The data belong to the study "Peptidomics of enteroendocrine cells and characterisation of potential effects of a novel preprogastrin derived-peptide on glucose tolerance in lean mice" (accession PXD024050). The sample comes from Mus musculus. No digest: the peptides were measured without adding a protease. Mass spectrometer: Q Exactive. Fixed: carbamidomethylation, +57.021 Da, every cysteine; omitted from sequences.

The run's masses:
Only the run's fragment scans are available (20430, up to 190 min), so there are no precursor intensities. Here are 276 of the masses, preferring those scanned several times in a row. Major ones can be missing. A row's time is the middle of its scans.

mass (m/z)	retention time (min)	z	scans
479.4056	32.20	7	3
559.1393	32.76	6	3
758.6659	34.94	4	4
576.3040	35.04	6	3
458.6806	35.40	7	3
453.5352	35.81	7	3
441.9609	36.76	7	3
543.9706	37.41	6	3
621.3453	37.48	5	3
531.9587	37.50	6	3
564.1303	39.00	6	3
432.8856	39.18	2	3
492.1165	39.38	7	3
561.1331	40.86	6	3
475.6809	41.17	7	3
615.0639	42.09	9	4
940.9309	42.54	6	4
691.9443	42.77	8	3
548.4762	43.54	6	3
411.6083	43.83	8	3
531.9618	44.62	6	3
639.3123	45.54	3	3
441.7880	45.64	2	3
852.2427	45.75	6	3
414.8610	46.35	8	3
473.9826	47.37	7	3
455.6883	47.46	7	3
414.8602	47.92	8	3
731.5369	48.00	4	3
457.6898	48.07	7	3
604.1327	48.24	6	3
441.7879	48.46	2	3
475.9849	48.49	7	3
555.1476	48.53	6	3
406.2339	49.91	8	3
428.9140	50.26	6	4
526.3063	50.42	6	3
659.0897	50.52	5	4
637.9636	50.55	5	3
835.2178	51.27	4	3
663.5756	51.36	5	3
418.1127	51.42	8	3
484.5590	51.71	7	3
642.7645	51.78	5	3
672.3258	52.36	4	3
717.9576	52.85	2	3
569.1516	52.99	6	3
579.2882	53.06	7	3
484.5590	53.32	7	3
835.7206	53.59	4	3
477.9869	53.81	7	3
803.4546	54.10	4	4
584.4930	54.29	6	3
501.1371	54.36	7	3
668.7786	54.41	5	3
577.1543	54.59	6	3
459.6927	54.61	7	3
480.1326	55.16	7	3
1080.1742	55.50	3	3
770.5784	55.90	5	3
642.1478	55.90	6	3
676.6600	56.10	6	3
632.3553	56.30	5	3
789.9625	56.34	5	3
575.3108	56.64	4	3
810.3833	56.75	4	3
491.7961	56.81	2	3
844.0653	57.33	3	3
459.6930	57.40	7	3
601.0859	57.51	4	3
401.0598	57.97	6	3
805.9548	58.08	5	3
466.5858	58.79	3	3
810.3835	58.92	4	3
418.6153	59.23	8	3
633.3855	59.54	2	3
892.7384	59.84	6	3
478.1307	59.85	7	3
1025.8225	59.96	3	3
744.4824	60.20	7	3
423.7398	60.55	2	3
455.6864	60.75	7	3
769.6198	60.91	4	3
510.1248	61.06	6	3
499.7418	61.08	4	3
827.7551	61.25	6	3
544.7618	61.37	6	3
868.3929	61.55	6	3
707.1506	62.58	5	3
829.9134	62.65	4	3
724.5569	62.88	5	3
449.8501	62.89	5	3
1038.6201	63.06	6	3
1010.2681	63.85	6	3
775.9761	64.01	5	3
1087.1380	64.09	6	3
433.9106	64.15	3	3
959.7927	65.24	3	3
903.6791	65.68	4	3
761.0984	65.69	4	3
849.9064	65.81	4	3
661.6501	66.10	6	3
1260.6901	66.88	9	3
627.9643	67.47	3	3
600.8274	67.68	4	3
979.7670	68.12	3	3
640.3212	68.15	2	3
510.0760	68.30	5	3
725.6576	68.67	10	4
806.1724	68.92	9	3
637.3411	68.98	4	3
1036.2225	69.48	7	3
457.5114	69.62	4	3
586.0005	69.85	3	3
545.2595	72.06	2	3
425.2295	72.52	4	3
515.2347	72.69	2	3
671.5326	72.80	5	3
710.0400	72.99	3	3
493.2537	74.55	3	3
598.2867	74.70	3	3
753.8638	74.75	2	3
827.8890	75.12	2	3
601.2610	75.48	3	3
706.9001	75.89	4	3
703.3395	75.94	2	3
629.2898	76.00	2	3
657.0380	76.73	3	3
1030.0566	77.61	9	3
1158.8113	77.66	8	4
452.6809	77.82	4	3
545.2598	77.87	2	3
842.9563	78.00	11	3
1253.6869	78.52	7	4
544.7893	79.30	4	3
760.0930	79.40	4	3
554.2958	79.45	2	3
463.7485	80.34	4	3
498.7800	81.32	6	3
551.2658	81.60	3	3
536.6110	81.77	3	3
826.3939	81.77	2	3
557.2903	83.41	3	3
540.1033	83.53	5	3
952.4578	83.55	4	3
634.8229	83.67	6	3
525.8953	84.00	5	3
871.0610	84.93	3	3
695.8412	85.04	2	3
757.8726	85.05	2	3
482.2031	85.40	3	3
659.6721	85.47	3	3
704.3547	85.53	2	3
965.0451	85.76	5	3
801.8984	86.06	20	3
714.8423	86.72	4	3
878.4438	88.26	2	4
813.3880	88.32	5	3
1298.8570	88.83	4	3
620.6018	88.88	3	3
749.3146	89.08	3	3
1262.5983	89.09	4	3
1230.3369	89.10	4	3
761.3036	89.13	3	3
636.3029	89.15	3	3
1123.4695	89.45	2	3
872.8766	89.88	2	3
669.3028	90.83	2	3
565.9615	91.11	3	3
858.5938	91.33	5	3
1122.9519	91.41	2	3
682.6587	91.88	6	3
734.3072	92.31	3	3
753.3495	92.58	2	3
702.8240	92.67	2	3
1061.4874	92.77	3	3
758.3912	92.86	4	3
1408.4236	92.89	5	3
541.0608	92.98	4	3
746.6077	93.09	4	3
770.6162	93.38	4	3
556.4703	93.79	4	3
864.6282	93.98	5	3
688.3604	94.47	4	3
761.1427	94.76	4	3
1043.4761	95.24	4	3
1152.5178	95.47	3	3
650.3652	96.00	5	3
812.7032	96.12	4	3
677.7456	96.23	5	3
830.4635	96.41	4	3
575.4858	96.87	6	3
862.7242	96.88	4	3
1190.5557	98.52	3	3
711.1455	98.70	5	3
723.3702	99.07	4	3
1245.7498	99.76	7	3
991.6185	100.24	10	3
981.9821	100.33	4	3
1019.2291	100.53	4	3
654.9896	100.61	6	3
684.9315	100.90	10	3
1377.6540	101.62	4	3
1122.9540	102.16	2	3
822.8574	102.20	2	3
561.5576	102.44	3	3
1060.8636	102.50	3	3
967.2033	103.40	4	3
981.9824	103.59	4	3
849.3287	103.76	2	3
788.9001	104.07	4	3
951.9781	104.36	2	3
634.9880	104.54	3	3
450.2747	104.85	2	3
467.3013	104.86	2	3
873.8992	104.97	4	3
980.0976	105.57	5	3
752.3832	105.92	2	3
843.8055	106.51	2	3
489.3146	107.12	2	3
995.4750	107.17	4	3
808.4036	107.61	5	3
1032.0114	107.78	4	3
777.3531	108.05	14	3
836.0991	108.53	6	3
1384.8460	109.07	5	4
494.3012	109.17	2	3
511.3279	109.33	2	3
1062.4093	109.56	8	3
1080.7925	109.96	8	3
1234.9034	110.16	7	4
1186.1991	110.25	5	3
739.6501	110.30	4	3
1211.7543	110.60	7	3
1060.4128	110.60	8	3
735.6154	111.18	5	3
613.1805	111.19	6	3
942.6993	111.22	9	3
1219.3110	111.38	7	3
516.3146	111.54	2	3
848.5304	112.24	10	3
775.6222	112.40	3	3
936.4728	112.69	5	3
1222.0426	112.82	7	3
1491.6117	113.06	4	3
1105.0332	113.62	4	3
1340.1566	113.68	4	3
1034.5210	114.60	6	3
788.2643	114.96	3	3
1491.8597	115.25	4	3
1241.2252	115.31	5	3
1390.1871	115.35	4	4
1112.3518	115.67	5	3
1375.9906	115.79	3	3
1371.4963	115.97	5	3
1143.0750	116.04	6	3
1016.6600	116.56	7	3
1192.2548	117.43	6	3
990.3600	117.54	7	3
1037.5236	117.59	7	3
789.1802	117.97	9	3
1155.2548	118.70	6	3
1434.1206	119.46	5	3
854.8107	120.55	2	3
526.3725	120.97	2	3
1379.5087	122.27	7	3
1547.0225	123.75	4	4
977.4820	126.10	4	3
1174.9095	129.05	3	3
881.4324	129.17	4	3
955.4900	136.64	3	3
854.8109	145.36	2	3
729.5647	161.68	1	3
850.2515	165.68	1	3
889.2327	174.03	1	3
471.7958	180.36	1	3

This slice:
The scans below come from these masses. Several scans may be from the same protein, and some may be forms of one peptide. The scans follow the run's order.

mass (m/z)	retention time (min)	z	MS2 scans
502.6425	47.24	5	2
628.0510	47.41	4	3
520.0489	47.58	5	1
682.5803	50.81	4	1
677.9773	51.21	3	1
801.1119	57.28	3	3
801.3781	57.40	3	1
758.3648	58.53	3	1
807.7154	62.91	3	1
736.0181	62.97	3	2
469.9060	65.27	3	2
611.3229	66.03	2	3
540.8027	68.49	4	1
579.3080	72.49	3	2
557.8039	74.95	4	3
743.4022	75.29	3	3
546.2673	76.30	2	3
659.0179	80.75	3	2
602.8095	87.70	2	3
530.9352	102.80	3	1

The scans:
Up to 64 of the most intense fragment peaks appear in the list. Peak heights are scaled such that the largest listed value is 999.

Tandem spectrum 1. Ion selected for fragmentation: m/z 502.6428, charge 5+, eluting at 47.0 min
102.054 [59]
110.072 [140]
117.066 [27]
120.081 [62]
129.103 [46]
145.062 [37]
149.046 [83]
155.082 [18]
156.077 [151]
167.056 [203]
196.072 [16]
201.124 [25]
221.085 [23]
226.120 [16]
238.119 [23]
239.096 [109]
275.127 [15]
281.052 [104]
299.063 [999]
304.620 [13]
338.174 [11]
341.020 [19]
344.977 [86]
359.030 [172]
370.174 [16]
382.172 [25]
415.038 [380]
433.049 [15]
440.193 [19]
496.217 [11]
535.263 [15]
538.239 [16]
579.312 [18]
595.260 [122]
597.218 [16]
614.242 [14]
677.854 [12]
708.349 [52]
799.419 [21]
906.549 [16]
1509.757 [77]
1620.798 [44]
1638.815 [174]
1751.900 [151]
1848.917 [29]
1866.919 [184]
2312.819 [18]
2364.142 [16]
Peak assignments: 110.072: imm H; 117.066: a2; 120.081: imm F; 145.062: b2; 156.077: y1; 275.127: y2-H2O; 370.174: PGTN internal; 382.172: b5-H2O; 496.217: b6-H2O; 538.239: y5; 595.260: y6; 614.242: PGTNED internal; 708.349: y7; 1620.798: y14-H2O; 1638.815: y14; 1751.900: y15; 1848.917: y16-H2O; 1866.919: y16
What it could be: {"SGPGTNEDLEQRQFNKLGSASHH": "fairly confident, 90%"}
Source protein: Gastrin (Gast, P48757)

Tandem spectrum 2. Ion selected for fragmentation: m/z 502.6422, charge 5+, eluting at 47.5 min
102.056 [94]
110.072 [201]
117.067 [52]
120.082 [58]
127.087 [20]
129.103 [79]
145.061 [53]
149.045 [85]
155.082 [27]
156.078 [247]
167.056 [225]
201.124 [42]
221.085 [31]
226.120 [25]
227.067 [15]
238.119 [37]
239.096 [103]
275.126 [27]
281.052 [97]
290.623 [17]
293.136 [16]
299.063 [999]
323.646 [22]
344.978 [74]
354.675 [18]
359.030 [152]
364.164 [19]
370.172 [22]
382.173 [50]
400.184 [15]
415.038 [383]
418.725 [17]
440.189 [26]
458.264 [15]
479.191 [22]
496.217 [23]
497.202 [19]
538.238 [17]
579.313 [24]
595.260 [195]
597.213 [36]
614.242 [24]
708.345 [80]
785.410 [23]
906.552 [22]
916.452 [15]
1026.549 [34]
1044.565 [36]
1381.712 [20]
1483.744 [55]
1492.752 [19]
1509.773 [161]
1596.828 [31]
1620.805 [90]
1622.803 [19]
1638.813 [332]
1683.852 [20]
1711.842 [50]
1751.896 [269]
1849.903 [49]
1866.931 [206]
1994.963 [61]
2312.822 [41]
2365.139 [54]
Same precursor as scan 1. The peaks in common include that scan's b2, y1, y5, y6, y7, y14, y15 and y16.
Peak assignments: 102.056: imm E; 110.072: imm H; 117.067: a2; 120.082: imm F; 127.087: GP-CO internal; 145.061: b2; 155.082: GP internal; 156.078: y1; 275.126: y2-H2O; 293.136: y2; 354.675: y7 2+; 370.172: PGTN internal; 382.173: b5-H2O; 400.184: b5; 418.725: y8 2+; 496.217: b6-H2O; 497.202: b6-NH3; 538.238: y5; 595.260: y6; 614.242: PGTNED internal; 708.345: y7; 1381.712: y12; 1492.752: y13-NH3; 1509.773: y13; 1620.805: y14-H2O; 1638.813: y14; 1751.896: y15; 1849.903: y16-NH3; 1866.931: y16; 2365.139: y21
What it could be: {"SGPGTNEDLEQRQFNKLGSASHH": "confident, 99%"}
Source protein: Gastrin (Gast, P48757)

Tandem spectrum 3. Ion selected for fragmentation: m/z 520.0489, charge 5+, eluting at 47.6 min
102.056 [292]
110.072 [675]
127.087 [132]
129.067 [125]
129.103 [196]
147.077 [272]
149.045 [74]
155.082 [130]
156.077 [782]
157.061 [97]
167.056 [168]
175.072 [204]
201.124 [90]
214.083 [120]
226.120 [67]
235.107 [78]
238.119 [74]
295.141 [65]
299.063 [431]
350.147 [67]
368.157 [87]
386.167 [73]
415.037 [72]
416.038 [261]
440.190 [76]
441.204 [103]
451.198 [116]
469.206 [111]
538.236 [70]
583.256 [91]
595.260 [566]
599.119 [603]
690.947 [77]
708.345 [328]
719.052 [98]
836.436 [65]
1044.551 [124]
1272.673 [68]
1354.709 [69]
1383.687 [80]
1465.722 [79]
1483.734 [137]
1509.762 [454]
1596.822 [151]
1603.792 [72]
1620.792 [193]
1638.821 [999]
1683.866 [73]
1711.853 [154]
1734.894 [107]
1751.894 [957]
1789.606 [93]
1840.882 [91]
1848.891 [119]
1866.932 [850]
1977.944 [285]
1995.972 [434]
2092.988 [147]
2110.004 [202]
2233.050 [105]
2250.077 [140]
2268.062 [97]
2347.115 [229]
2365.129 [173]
Against scan 1, this peptide measures about 87.03 Da heavier. Recurring here: scan 1's y1, y5, y6, y7, y14, y15 and y16.
Peak assignments: 102.056: imm E; 110.072: imm H; 127.087: GP-CO internal; 147.077: a2; 155.082: GP internal; 156.077: y1; 157.061: b2-H2O; 175.072: b2; 214.083: b3-H2O; 368.157: b5-H2O; 386.167: b5; 451.198: y4; 469.206: b6-H2O; 538.236: y5; 583.256: b7-H2O; 595.260: y6; 708.345: y7; 836.436: y8; 1509.762: y13; 1620.792: y14-H2O; 1638.821: y14; 1734.894: y15-NH3; 1751.894: y15; 1848.891: y16-H2O; 1866.932: y16; 1977.944: y17-H2O; 1995.972: y17; 2092.988: y18-NH3; 2110.004: y18; 2250.077: y20-H2O; 2268.062: y20; 2347.115: y21-H2O; 2365.129: y21
What it could be: {"SSGPGTNEDLEQRQFNKLGSASHH": "confident, 99%"}
Source protein: Gastrin (Gast, P48757)

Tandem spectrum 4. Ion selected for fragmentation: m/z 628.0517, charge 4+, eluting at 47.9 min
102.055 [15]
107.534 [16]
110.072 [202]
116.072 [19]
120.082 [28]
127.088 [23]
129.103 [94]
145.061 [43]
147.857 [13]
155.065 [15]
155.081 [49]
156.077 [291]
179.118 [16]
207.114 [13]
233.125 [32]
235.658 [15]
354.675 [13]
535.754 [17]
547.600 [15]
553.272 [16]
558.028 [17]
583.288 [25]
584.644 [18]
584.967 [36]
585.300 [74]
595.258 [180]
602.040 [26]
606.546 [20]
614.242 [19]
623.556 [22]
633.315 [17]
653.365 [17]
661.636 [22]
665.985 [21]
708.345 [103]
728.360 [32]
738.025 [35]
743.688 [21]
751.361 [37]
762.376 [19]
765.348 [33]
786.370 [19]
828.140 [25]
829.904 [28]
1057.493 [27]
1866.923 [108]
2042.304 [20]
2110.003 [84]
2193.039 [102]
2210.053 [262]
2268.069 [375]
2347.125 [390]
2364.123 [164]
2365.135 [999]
The same neutral mass as scan 1, at another charge. Shared peaks include that scan's b2, y1, y6, y7 and y16.
Peak assignments: 102.055: imm E; 110.072: imm H; 120.082: imm F; 127.088: GP-CO internal; 145.061: b2; 155.081: GP internal; 156.077: y1; 354.675: y7 2+; 584.644: y15 3+; 595.258: y6; 614.242: PGTNED internal; 623.556: prec-H2O 4+; 665.985: y17 3+; 708.345: y7; 1866.923: y16; 2110.003: y18; 2193.039: y19-H2O; 2268.069: y20; 2347.125: y21-H2O; 2365.135: y21
What it could be: {"SGPGTNEDLEQRQFNKLGSASHH": "fairly confident, 90%"}
Source protein: Gastrin (Gast, P48757)

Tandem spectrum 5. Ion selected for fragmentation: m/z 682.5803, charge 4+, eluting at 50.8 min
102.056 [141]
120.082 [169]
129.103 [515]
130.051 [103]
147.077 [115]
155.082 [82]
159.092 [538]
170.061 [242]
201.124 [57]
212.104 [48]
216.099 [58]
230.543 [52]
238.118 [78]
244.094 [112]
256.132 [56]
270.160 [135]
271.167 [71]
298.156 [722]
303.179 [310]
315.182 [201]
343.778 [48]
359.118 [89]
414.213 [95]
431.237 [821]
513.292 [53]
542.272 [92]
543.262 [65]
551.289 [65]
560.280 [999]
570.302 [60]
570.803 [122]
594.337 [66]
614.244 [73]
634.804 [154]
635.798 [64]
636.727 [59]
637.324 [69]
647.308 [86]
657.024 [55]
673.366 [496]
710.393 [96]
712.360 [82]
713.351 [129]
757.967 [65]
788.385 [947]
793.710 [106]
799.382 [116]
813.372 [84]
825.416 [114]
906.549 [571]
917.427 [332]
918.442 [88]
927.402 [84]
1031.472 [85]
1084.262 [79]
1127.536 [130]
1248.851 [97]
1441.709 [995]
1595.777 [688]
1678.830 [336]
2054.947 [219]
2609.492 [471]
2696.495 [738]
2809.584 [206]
Peak assignments: 102.056: imm E; 130.051: y1-NH3; 147.077: y1; 155.082: GP internal; 159.092: imm W; 212.104: GPG internal; 216.099: SQ internal; 244.094: QD internal; 298.156: b2-NH3; 303.179: y2; 315.182: b2; 359.118: NED internal; 414.213: y3-NH3; 431.237: y3; 542.272: y4-H2O; 543.262: y4-NH3; 560.280: y4; 570.302: b9 2+; 614.244: PGTNED internal; 634.804: y11-H2O 2+; 647.308: b18 3+; 673.366: y5; 710.393: PRSQLQ internal; 712.360: b13-H2O 2+; 788.385: y6; 917.427: y7; 1031.472: y8; 1441.709: b13; 1595.777: b15; 1678.830: b16-H2O; 2054.947: b19
What it could be: {"WKPRSQLQDASSGPGTNEDLEQRQ": "confident, 99%"}
Source protein: Gastrin (Gast, P48757)

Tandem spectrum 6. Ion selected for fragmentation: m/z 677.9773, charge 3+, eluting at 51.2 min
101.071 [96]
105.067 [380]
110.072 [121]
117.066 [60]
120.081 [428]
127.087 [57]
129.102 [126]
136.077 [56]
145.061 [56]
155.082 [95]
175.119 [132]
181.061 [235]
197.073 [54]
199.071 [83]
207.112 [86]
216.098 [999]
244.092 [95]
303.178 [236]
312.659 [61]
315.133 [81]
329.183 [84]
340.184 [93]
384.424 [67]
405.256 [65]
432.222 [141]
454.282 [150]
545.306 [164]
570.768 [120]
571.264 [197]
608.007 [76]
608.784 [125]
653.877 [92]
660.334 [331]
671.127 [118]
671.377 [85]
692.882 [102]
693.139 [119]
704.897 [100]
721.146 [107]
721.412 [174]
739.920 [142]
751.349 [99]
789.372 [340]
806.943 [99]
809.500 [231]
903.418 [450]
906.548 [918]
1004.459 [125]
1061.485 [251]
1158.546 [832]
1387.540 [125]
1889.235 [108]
Peak assignments: 101.071: imm Q; 117.066: SG-CO internal; 127.087: GP-CO internal; 145.061: SG internal; 155.082: GP internal; 175.119: y1; 199.071: b2-NH3; 216.098: b2; 244.092: QD internal; 303.178: y2; 315.133: QDA internal; 329.183: b3; 432.222: y3; 545.306: y4; 570.768: y10-H2O 2+; 571.264: y10-NH3 2+; 660.334: y5; 789.372: y6; 903.418: y7; 1004.459: y8; 1061.485: y9; 1158.546: y10
What it could be: {"SQLQDASSGPGTNEDLEQR": "confident, 99%"}
Source protein: Gastrin (Gast, P48757)

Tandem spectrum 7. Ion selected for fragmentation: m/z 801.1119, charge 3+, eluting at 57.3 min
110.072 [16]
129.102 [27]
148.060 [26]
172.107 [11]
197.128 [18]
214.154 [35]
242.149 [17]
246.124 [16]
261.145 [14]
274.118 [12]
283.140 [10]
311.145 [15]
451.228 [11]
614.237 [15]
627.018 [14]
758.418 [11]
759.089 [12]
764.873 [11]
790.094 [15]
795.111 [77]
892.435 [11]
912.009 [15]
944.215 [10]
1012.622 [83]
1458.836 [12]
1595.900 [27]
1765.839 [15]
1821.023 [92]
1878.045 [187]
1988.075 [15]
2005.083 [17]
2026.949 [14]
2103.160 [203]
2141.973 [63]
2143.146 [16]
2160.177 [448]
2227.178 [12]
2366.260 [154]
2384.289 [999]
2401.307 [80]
Peak assignments: 110.072: imm H; 214.154: a2; 242.149: b2; 283.140: GPQ internal; 758.418: y20 3+; 795.111: prec-H2O 3+; 1012.622: y8; 1458.836: y12; 1595.900: y13; 1821.023: y15; 1878.045: y16; 1988.075: y17-H2O; 2103.160: y18; 2143.146: y19-NH3; 2160.177: y19; 2227.178: b20; 2401.307: prec
What it could be: {"QLGPQGPQHFIADLSKKQRPR": "fairly confident, 90%"}
Source protein: Gastrin (Gast, P48757)

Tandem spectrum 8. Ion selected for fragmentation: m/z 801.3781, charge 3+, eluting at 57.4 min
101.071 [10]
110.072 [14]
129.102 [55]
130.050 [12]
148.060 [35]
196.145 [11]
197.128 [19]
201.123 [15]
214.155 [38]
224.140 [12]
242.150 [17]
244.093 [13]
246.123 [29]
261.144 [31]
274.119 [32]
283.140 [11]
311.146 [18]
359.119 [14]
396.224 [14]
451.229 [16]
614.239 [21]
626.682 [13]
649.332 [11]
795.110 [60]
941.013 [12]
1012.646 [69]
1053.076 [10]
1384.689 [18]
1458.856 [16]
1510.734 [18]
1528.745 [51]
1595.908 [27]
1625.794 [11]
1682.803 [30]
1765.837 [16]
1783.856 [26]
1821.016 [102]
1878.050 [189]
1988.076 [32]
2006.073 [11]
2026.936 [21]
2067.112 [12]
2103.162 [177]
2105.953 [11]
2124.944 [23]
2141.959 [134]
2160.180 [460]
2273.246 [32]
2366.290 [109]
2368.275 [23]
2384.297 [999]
Peak assignments: 101.071: imm Q; 130.050: y1-H2O; 148.060: y1; 246.123: a2; 261.144: y2; 274.119: b2; 649.332: b11 2+; 1384.689: b12; 1510.734: b14-H2O; 1528.745: b14; 1625.794: b15; 1682.803: b16; 1765.837: b17-H2O; 1783.856: b17; 2026.936: b19; 2124.944: b20-NH3; 2141.959: b20
What it could be: {"SWKPRSQLQDASSGPGTNEDLE": "fairly confident, 90%"}
Source protein: Gastrin (Gast, P48757)

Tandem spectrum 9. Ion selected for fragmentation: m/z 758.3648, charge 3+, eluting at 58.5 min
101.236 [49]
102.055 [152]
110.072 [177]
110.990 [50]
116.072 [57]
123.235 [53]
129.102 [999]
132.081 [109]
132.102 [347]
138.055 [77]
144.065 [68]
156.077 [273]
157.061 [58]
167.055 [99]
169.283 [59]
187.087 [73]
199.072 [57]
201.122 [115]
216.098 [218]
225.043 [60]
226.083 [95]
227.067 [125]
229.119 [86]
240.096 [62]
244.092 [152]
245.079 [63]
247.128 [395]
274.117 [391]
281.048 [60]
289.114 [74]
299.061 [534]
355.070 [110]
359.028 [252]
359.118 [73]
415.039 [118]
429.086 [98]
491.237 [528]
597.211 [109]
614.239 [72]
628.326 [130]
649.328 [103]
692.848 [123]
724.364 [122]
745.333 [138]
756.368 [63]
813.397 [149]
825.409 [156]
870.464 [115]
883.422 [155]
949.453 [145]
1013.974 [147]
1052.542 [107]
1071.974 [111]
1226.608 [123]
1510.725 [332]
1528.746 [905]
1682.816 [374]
Relative to scan 8, the neutral mass is about 129.04 Da lighter. The peaks in common include that scan's b2, b11 2+, b14 and b16. Shifted by that mass: scan 8's y2 to 132.102 (y1 here).
Peak assignments: 102.055: imm E; 132.102: y1; 216.098: SQ internal; 229.119: y2-H2O; 244.092: QD internal; 247.128: y2; 274.117: b2; 359.118: NED internal; 614.239: PGTNED internal; 649.328: b11 2+; 692.848: b12 2+; 745.333: y7; 756.368: b14-NH3 2+; 813.397: b15 2+; 870.464: b7; 883.422: b17-H2O 2+; 949.453: b18 2+; 1013.974: b19 2+; 1226.608: b10; 1510.725: b14-H2O; 1528.746: b14; 1682.816: b16
What it could be: {"SWKPRSQLQDASSGPGTNEDL": "confident, 99%"}
Source protein: Gastrin (Gast, P48757)

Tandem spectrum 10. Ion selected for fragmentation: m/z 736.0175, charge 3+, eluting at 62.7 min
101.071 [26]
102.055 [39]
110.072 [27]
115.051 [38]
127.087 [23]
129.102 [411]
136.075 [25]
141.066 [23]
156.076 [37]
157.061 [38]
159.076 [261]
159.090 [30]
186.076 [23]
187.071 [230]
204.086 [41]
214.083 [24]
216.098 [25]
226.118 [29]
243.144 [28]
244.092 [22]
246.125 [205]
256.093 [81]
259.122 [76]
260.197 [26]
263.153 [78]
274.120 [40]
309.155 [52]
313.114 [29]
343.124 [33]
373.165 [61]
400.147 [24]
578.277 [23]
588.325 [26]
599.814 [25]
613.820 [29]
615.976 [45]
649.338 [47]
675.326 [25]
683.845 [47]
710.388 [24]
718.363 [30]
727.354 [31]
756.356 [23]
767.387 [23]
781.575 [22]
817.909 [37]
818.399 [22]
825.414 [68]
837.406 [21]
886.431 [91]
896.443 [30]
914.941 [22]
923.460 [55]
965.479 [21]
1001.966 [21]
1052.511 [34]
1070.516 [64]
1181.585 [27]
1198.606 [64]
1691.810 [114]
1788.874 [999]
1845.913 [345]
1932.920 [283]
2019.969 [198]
Peak assignments: 101.071: imm Q; 102.055: imm E; 159.076: a2; 187.071: b2; 216.098: TN internal; 243.144: NK internal; 244.092: NE internal; 256.093: b3-H2O; 260.197: y2; 343.124: b4-H2O; 400.147: b5-H2O; 588.325: y9 2+; 767.387: y12 2+; 817.909: y13 2+; 837.406: y14-H2O 2+; 886.431: y15-NH3 2+; 914.941: y16-NH3 2+; 923.460: y16 2+; 1001.966: y18-NH3 2+; 1691.810: y14; 1788.874: y15; 1845.913: y16; 1932.920: y17; 2019.969: y18
What it could be: {"DASSGPGTNEDLEQRQFNKL": "fairly confident, 90%"}
Source protein: Gastrin (Gast, P48757)

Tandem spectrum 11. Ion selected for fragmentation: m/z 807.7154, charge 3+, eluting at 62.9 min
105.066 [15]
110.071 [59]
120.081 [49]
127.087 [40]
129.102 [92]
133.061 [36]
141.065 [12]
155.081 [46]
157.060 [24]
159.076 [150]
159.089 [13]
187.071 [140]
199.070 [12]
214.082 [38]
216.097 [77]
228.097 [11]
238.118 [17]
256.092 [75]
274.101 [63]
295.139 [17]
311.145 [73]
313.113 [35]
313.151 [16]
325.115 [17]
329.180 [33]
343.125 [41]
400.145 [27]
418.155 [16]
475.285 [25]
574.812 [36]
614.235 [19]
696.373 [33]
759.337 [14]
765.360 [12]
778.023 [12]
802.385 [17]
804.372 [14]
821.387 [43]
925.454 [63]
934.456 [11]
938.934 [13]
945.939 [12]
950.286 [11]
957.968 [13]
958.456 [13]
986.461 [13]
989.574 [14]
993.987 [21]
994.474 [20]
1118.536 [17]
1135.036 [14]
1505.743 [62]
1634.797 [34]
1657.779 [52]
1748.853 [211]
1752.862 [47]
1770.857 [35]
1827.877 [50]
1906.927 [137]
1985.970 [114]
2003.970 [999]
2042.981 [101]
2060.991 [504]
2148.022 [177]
Against scan 10, this peptide measures about 215.09 Da heavier. Recurring here: that scan's b2. Shifted by that mass, divided by the ion's charge: scan 10's y2 to 475.285 (y5 here), y13 2+ to 925.454 (y16 2+ here), y14 to 1906.927 (y17 here), y15 to 2003.970 (y18 here), y16 to 2060.991 (y19 here).
Peak assignments: 120.081: imm F; 127.087: GP-CO internal; 155.081: GP internal; 159.076: a2; 187.071: b2; 216.097: y3-H2O; 256.092: b3-H2O; 274.101: b3; 313.151: GPGT internal; 329.180: y4-H2O; 343.125: b4-H2O; 400.145: b5-H2O; 418.155: b5; 475.285: y5; 574.812: y10 2+; 614.235: PGTNED internal; 925.454: y16 2+; 993.987: y18-NH3 2+; 1505.743: y13; 1634.797: y14; 1748.853: y15; 1906.927: y17; 1985.970: y18-H2O; 2003.970: y18; 2042.981: y19-H2O; 2060.991: y19; 2148.022: y20
What it could be: {"DASSGPGTNEDLEQRQFNKLGSA": "confident, 99%"}
Source protein: Gastrin (Gast, P48757)

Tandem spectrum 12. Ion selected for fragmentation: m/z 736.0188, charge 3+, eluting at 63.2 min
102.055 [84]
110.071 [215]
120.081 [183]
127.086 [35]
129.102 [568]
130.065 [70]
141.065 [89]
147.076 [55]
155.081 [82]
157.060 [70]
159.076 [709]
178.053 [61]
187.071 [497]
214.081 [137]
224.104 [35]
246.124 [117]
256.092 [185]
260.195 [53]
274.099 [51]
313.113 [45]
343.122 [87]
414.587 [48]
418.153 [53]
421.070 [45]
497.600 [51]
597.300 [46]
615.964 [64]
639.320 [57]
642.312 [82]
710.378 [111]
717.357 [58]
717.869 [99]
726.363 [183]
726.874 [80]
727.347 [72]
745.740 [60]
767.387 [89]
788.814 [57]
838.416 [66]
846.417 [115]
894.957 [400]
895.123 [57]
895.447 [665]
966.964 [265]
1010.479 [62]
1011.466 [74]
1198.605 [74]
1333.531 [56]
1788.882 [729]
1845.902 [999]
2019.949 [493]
The same precursor as scan 10. The peaks in common include that scan's b2, y2, y12 2+, y15, y16 and y18.
Peak assignments: 102.055: imm E; 120.081: imm F; 127.086: GP-CO internal; 155.081: GP internal; 159.076: a2; 187.071: b2; 256.092: b3-H2O; 260.195: y2; 274.099: b3; 343.122: b4-H2O; 418.153: b5; 710.378: y11 2+; 767.387: y12 2+; 846.417: y14 2+; 894.957: y15 2+; 966.964: y17 2+; 1010.479: y18 2+; 1788.882: y15; 1845.902: y16; 2019.949: y18
What it could be: {"DASSGPGTNEDLEQRQFNKL": "fairly confident, 90%"}
Source protein: Gastrin (Gast, P48757)

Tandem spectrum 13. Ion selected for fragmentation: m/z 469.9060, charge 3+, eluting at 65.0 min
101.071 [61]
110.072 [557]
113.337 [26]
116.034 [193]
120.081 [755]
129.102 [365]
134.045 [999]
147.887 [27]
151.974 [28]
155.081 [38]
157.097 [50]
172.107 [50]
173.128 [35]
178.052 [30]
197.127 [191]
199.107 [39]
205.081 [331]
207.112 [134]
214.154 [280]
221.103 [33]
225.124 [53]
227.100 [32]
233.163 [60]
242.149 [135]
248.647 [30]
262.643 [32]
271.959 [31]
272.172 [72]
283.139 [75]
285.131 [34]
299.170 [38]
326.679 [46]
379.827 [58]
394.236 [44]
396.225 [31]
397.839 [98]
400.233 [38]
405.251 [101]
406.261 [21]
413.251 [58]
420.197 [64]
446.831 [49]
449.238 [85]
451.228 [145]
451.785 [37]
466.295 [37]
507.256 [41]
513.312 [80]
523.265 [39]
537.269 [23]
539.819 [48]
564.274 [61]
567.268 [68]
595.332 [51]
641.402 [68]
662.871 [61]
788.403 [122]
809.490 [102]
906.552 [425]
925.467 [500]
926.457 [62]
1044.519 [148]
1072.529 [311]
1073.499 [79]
Peak assignments: 101.071: a1; 110.072: imm H; 116.034: y1-H2O; 120.081: imm F; 134.045: y1; 155.081: GP internal; 205.081: y2; 214.154: a2; 225.124: b2-NH3; 242.149: b2; 283.139: GPQ internal; 285.131: HF internal; 299.170: b3; 396.225: b4; 420.197: GPQH internal; 507.256: b5-NH3; 537.269: b10-NH3 2+; 564.274: b6-NH3; 788.403: b8-H2O; 925.467: b9-H2O; 926.457: b9-NH3; 1072.529: b10-H2O; 1073.499: b10-NH3
What it could be: {"QLGPQGPQHFIAD": "fairly confident, 90%"}
Source protein: Gastrin (Gast, P48757)

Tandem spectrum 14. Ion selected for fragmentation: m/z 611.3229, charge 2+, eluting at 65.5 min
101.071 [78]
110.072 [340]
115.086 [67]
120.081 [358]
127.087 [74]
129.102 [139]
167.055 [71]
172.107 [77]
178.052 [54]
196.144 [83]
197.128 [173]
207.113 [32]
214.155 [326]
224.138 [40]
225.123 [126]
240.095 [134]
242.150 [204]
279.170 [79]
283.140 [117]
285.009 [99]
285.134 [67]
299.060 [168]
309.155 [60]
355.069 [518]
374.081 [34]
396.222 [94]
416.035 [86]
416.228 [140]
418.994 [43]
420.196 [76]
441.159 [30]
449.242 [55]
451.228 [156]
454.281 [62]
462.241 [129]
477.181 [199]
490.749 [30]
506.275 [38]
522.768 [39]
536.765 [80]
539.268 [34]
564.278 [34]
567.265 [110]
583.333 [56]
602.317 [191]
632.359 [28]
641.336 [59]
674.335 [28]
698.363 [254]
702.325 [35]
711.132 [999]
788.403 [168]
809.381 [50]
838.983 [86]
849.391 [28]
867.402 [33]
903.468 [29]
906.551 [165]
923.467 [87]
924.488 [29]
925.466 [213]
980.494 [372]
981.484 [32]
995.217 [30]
Relative to scan 7, the neutral mass is about 1179.68 Da lighter. Shared peaks include that scan's b2. Shifted by that mass: scan 7's y13 to 416.228 (y3 here), y15 to 641.336 (y5 here), y16 to 698.363 (y6 here), y18 to 923.467 (y8 here), y19 to 980.494 (y9 here).
Peak assignments: 101.071: a1; 110.072: imm H; 120.081: imm F; 214.155: a2; 224.138: b2-H2O; 225.123: b2-NH3; 242.150: b2; 279.170: y2; 283.140: GPQ internal; 285.134: HF internal; 396.222: b4; 416.228: y3; 420.196: GPQH internal; 462.241: y8 2+; 490.749: y9 2+; 506.275: b5-H2O; 536.765: b10-H2O 2+; 564.278: b6-NH3; 602.317: prec-H2O 2+; 641.336: y5; 698.363: y6; 788.403: b8-H2O; 809.381: y7-NH3; 923.467: y8; 925.466: b9-H2O; 980.494: y9
What it could be: {"QLGPQGPQHFI": "confident, 98%"}
Source protein: Gastrin (Gast, P48757)

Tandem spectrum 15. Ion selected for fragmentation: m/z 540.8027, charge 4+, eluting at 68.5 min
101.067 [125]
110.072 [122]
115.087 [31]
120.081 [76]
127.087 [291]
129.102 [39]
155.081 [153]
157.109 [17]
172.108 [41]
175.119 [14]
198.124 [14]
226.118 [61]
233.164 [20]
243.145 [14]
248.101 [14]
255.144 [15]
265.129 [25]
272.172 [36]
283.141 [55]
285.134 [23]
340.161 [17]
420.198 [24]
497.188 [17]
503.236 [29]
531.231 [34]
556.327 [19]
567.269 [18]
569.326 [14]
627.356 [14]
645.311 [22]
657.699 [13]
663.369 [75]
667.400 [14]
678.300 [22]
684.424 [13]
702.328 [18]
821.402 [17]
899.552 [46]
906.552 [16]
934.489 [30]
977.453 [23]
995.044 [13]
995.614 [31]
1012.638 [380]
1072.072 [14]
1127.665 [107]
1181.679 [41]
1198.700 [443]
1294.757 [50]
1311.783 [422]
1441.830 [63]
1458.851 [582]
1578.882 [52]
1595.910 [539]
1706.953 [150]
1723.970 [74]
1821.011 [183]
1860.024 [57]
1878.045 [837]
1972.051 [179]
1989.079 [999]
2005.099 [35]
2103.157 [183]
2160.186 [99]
Against scan 7, this peptide measures about 241.13 Da lighter. Shared peaks include scan 7's y8, y12, y13, y15, y16 and y18.
Peak assignments: 110.072: imm H; 120.081: imm F; 127.087: a2; 155.081: b2; 157.109: y1-H2O; 175.119: y1; 198.124: PQ-CO internal; 226.118: PQ internal; 255.144: a3; 265.129: b3-H2O; 272.172: y2; 283.141: b3; 285.134: HF internal; 340.161: b4; 420.198: GPQH internal; 556.327: y4; 645.311: PQGPQH internal; 667.400: y5-NH3; 684.424: y5; 702.328: b7; 899.552: y7; 995.044: y17-NH3 2+; 995.614: y8-NH3; 1012.638: y8; 1127.665: y9; 1181.679: y10-NH3; 1198.700: y10; 1294.757: y11-NH3; 1311.783: y11; 1441.830: y12-NH3; 1458.851: y12; 1578.882: y13-NH3; 1595.910: y13; 1706.953: y14-NH3; 1723.970: y14; 1821.011: y15; 1860.024: y16-H2O; 1878.045: y16; 1989.079: y17-NH3; 2103.157: y18; 2160.186: prec
What it could be: {"GPQGPQHFIADLSKKQRPR": "confident, 99%"}
Source protein: Gastrin (Gast, P48757)

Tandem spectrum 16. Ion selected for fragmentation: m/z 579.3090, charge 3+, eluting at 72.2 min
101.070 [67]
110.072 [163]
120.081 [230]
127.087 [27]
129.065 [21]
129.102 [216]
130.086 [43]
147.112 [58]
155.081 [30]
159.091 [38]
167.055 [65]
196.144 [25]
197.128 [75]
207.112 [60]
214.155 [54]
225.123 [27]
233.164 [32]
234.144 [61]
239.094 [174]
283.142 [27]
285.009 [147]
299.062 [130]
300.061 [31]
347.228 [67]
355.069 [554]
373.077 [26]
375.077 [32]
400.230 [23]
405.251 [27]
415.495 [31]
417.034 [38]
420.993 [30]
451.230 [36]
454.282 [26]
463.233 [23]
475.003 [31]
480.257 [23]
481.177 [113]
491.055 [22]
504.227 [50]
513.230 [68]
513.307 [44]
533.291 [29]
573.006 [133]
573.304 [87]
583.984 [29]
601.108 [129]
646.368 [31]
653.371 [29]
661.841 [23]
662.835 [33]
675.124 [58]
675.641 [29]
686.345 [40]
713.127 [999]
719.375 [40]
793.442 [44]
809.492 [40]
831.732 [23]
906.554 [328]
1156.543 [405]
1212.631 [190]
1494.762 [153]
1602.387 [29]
Relative to scan 14, this peptide measures about 514.27 Da heavier. Shifted by that mass, divided by the ion's charge: scan 14's y2 to 793.442 (y7 here), y6 to 1212.631 (y11 here), y8 2+ to 719.375 (y13 2+ here), y9 to 1494.762 (y14 here).
Peak assignments: 101.070: a1; 110.072: imm H; 120.081: imm F; 129.102: y1-H2O; 130.086: y1-NH3; 147.112: y1; 214.155: a2; 225.123: b2-NH3; 234.144: y2; 347.228: y3; 463.233: b9-H2O 2+; 533.291: y5; 573.304: prec-H2O 3+; 646.368: y6; 661.841: y12-H2O 2+; 686.345: b13-H2O 2+; 719.375: y13 2+; 793.442: y7; 1212.631: y11; 1494.762: y14
What it could be: {"QLGPQGPQHFIADLSK": "confident, 99%"}
Source protein: Gastrin (Gast, P48757)

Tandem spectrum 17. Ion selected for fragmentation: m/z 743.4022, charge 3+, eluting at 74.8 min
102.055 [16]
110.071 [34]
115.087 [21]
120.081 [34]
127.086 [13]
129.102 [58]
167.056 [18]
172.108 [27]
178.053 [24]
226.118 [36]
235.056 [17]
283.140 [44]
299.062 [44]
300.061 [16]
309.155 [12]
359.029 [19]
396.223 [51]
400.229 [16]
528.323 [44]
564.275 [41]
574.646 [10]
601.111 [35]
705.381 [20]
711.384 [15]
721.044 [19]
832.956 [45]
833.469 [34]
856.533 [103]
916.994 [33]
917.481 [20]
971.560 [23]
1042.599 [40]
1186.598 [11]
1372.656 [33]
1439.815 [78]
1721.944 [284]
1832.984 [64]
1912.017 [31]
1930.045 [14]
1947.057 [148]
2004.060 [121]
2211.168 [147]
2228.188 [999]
Peak assignments: 110.071: imm H; 120.081: imm F; 226.118: PQ internal; 283.140: GPQ internal; 396.223: LGPQ internal; 400.229: y3; 528.323: y4; 564.275: b6; 832.956: y14 2+; 856.533: y7; 916.994: y16-NH3 2+; 971.560: y8; 1042.599: y9; 1186.598: b11; 1372.656: b13; 1439.815: y12; 1721.944: y15; 1832.984: y16-NH3; 1930.045: y17-NH3; 1947.057: y17; 2004.060: y18; 2228.188: prec
What it could be: {"(-17.03)-QLGPQGPQHFIADLSKKQRP": "confident, 99%"}
Source protein: Gastrin (Gast, P48757)

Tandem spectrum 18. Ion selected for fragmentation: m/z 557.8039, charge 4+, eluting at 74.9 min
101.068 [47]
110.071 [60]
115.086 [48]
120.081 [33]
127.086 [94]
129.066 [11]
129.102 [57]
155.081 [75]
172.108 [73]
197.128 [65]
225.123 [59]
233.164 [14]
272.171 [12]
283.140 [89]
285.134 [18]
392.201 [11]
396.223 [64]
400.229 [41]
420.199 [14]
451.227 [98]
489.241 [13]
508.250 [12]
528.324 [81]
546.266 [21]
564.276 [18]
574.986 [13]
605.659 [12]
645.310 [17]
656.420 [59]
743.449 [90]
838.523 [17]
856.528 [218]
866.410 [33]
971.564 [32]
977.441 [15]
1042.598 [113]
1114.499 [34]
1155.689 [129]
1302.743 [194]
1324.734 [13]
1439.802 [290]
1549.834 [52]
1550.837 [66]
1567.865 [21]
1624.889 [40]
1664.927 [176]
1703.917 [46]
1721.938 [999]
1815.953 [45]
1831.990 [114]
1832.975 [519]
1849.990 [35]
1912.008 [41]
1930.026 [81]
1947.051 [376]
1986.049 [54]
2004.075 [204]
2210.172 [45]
The same neutral mass as scan 17, at another charge and at about the same time. Shared peaks include scan 17's y4, y7, y8, y9, y12, y15, y17 and y18.
Peak assignments: 110.071: imm H; 120.081: imm F; 127.086: GP-CO internal; 155.081: GP internal; 197.128: a2; 225.123: b2; 272.171: y2; 283.140: GPQ internal; 285.134: HF internal; 396.223: LGPQ internal; 400.229: y3; 420.199: GPQH internal; 489.241: b5-H2O; 508.250: PQGPQ internal; 528.324: y4; 546.266: b6-H2O; 564.276: b6; 645.310: PQGPQH internal; 656.420: y5; 743.449: y6; 838.523: y7-H2O; 856.528: y7; 971.564: y8; 1042.598: y9; 1155.689: y10; 1302.743: y11; 1439.802: y12; 1550.837: y13-NH3; 1567.865: y13; 1664.927: y14; 1703.917: y15-H2O; 1721.938: y15; 1831.990: y16-H2O; 1832.975: y16-NH3; 1849.990: y16; 1930.026: y17-NH3; 1947.051: y17; 1986.049: y18-H2O; 2004.075: y18
What it could be: {"(-17.03)-QLGPQGPQHFIADLSKKQRP": "confident, 99%"}
Source protein: Gastrin (Gast, P48757)

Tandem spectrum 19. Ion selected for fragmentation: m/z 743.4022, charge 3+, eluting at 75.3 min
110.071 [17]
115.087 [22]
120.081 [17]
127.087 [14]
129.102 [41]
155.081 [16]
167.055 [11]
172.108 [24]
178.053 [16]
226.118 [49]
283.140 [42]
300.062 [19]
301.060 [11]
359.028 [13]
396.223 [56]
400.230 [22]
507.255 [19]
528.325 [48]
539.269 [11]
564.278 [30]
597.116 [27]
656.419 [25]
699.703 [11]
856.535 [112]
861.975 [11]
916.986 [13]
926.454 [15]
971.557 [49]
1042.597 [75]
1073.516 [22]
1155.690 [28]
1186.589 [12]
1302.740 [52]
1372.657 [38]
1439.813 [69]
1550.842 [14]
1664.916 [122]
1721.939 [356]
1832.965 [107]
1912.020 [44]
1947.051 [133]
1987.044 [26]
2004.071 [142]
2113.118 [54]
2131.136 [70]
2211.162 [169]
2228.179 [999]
Same precursor as scan 17. Shared peaks include that scan's y4, y7, y8, y9, y12, y15, y17 and y18.
Peak assignments: 110.071: imm H; 120.081: imm F; 127.087: GP-CO internal; 155.081: GP internal; 226.118: PQ internal; 283.140: GPQ internal; 396.223: LGPQ internal; 400.230: y3; 507.255: b5; 528.325: y4; 564.278: b6; 656.419: y5; 856.535: y7; 916.986: y16-NH3 2+; 926.454: b9; 971.557: y8; 1042.597: y9; 1073.516: b10; 1155.690: y10; 1186.589: b11; 1302.740: y11; 1372.657: b13; 1439.813: y12; 1550.842: y13-NH3; 1664.916: y14; 1721.939: y15; 1832.965: y16-NH3; 1947.051: y17; 1987.044: y18-NH3; 2004.071: y18; 2113.118: b19; 2228.179: prec
What it could be: {"(-17.03)-QLGPQGPQHFIADLSKKQRP": "confident, 99%"}
Source protein: Gastrin (Gast, P48757)

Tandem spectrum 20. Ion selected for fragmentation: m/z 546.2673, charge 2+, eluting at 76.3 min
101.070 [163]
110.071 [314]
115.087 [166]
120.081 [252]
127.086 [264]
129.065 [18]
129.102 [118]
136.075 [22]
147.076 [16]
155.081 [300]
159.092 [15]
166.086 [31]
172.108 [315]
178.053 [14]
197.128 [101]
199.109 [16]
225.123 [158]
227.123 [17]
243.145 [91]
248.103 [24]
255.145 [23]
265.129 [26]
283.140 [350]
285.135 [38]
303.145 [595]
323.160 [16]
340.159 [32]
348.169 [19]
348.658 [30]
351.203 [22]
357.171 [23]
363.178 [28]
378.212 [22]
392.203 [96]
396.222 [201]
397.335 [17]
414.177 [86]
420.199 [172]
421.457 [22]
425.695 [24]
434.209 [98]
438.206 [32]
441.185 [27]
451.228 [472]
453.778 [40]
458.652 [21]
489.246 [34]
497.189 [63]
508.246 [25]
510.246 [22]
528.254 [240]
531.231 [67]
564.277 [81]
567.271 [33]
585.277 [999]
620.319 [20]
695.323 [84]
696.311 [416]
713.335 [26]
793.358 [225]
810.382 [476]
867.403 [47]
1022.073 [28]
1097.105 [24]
Compared with scan 17, this peptide measures about 1136.66 Da lighter. Shared peaks include that scan's b6. Shifted by that mass: scan 17's y12 to 303.145 (y2 here), y15 to 585.277 (y5 here), y17 to 810.382 (y7 here), y18 to 867.403 (y8 here).
Peak assignments: 101.070: imm Q; 110.071: imm H; 120.081: imm F; 127.086: GP-CO internal; 155.081: GP internal; 166.086: y1; 197.128: a2; 225.123: b2; 283.140: GPQ internal; 285.135: y2-H2O; 303.145: y2; 340.159: GPQG internal; 348.658: y6-NH3 2+; 357.171: y6 2+; 363.178: PQH internal; 396.222: LGPQ internal; 414.177: y3-NH3; 420.199: GPQH internal; 425.695: y8-NH3 2+; 434.209: y8 2+; 489.246: b5-H2O; 510.246: y4-H2O; 528.254: y4; 564.277: b6; 585.277: y5; 696.311: y6-NH3; 713.335: y6; 793.358: y7-NH3; 810.382: y7; 867.403: y8
What it could be: {"(-17.03)-QLGPQGPQHF": "confident, 99%"}
Source protein: Gastrin (Gast, P48757)

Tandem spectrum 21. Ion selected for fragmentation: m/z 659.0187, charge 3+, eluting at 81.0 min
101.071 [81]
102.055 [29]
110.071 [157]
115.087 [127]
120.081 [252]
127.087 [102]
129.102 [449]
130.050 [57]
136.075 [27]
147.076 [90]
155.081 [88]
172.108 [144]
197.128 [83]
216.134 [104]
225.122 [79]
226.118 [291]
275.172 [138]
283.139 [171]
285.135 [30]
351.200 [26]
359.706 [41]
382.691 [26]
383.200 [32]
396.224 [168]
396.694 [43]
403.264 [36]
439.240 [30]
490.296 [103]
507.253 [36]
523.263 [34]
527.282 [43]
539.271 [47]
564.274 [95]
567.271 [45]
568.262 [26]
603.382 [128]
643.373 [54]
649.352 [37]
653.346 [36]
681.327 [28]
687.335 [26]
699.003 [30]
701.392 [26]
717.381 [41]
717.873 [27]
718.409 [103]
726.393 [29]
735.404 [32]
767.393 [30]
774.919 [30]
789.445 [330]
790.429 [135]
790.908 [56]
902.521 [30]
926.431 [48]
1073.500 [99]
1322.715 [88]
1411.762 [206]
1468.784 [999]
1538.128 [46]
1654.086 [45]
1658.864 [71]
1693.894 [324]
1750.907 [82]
Against scan 17, this peptide measures about 253.15 Da lighter. Shared peaks include that scan's b6. Shifted by that mass: that scan's y3 to 147.076 (y1 here), y4 to 275.172 (y2 here), y7 to 603.382 (y5 here), y8 to 718.409 (y6 here), y9 to 789.445 (y7 here).
Peak assignments: 101.071: imm Q; 110.071: imm H; 120.081: imm F; 127.087: GP-CO internal; 130.050: y1-NH3; 147.076: y1; 155.081: GP internal; 197.128: a2; 216.134: SK internal; 225.122: b2; 226.118: PQ internal; 275.172: y2; 283.139: GPQ internal; 285.135: HF internal; 351.200: y6-NH3 2+; 359.706: y6 2+; 396.224: LGPQ internal; 403.264: y3; 490.296: y4; 507.253: b5; 564.274: b6; 603.382: y5; 649.352: y11-NH3 2+; 653.346: prec-NH3 3+; 718.409: y6; 726.393: y13-NH3 2+; 789.445: y7; 902.521: y8; 926.431: b9; 1073.500: b10; 1411.762: y12; 1468.784: y13; 1693.894: y15; 1750.907: y16
What it could be: {"(-17.03)-QLGPQGPQHFIADLSKKQ": "confident, 99%"}
Source protein: Gastrin (Gast, P48757)

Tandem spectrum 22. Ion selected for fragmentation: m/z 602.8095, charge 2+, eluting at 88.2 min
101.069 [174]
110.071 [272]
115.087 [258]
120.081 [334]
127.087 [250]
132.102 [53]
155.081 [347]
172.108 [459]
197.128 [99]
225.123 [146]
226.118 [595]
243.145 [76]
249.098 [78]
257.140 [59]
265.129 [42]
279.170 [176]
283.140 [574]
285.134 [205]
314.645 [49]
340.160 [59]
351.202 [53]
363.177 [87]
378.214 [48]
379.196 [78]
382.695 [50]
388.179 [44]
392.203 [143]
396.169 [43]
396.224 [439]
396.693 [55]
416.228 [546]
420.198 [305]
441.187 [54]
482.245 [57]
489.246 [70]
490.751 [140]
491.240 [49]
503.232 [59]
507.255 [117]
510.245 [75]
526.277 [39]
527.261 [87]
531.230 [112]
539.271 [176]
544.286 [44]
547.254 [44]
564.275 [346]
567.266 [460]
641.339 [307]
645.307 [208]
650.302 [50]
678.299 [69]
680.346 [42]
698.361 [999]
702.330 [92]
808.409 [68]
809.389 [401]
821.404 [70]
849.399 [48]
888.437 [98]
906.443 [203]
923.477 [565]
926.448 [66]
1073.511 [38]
Compared with scan 14, this peptide measures about 17.03 Da lighter. The peaks in common include scan 14's y2, y3, y5, y6, y8 and y9 2+. Shifted by that mass: that scan's b2 to 225.123, b4 to 379.196.
Peak assignments: 110.071: imm H; 120.081: imm F; 127.087: GP-CO internal; 132.102: y1; 155.081: GP internal; 197.128: a2; 225.123: b2; 226.118: PQ internal; 257.140: HF-CO internal; 279.170: y2; 283.140: GPQ internal; 285.134: HF internal; 340.160: GPQG internal; 351.202: a4; 363.177: PQH internal; 379.196: b4; 396.224: LGPQ internal; 416.228: y3; 420.198: GPQH internal; 489.246: b5-H2O; 490.751: y9 2+; 507.255: b5; 510.245: PQHF internal; 526.277: y4-H2O; 527.261: y4-NH3; 544.286: y4; 547.254: b6-NH3; 564.275: b6; 641.339: y5; 645.307: PQGPQH internal; 698.361: y6; 809.389: y7-NH3; 906.443: y8-NH3; 923.477: y8; 926.448: b9; 1073.511: b10
What it could be: {"(-17.03)-QLGPQGPQHFI": "confident, 99%"}
Source protein: Gastrin (Gast, P48757)

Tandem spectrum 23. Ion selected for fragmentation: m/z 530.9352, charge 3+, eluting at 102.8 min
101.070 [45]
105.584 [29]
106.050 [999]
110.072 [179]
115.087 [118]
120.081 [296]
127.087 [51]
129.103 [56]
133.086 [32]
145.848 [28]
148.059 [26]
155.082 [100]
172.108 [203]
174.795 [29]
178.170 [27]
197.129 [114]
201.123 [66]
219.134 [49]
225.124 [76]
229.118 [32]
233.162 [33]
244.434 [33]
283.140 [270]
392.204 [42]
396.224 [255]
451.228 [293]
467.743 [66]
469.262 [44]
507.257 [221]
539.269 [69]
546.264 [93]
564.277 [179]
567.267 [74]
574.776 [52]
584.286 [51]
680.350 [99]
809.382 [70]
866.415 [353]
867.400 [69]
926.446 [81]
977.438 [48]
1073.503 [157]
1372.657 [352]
Relative to scan 21, the neutral mass is about 384.25 Da lighter. Recurring here: scan 21's b2, b5, b6, b9 and b10. Moved by the same mass: scan 21's y4 to 106.050 (y1 here), y5 to 219.134 (y2 here).
Peak assignments: 101.070: imm Q; 106.050: y1; 110.072: imm H; 120.081: imm F; 127.087: GP-CO internal; 155.082: GP internal; 197.129: a2; 201.123: y2-H2O; 219.134: y2; 225.124: b2; 229.118: DL internal; 283.140: GPQ internal; 396.224: LGPQ internal; 507.257: b5; 546.264: b6-H2O; 564.277: b6; 926.446: b9; 1073.503: b10; 1372.657: b13
What it could be: {"(-17.03)-QLGPQGPQHFIADLS": "confident, 99%"}
Source protein: Gastrin (Gast, P48757)

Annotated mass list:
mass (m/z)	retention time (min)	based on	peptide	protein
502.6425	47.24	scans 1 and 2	SGPGTNEDLEQRQFNKLGSASHH	Gast
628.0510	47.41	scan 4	SGPGTNEDLEQRQFNKLGSASHH	Gast
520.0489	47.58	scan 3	SSGPGTNEDLEQRQFNKLGSASHH	Gast
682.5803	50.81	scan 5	WKPRSQLQDASSGPGTNEDLEQRQ	Gast
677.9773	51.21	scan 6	SQLQDASSGPGTNEDLEQR	Gast
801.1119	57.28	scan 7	QLGPQGPQHFIADLSKKQRPR	Gast
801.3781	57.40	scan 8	SWKPRSQLQDASSGPGTNEDLE	Gast
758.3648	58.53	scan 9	SWKPRSQLQDASSGPGTNEDL	Gast
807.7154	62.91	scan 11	DASSGPGTNEDLEQRQFNKLGSA	Gast
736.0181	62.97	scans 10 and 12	DASSGPGTNEDLEQRQFNKL	Gast
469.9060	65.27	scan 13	QLGPQGPQHFIAD	Gast
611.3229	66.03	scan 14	QLGPQGPQHFI	Gast
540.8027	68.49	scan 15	GPQGPQHFIADLSKKQRPR	Gast
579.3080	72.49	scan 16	QLGPQGPQHFIADLSK	Gast
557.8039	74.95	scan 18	(-17.03)-QLGPQGPQHFIADLSKKQRP	Gast
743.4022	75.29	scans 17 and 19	(-17.03)-QLGPQGPQHFIADLSKKQRP	Gast
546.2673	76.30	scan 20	(-17.03)-QLGPQGPQHF	Gast
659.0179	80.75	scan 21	(-17.03)-QLGPQGPQHFIADLSKKQ	Gast
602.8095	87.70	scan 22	(-17.03)-QLGPQGPQHFI	Gast
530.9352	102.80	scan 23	(-17.03)-QLGPQGPQHFIADLS	Gast

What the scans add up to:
- Scans 1, 2, 3, 4, 5, 6, 7, 8, 9, 10, 11, 12, 13, 14, 15, 16, 17, 18, 19, 20, 21, 22 and 23: 17 peptides of Gastrin (Gast, P48757). These scans cover residues 22-56 and 59-79 of its 101 residues.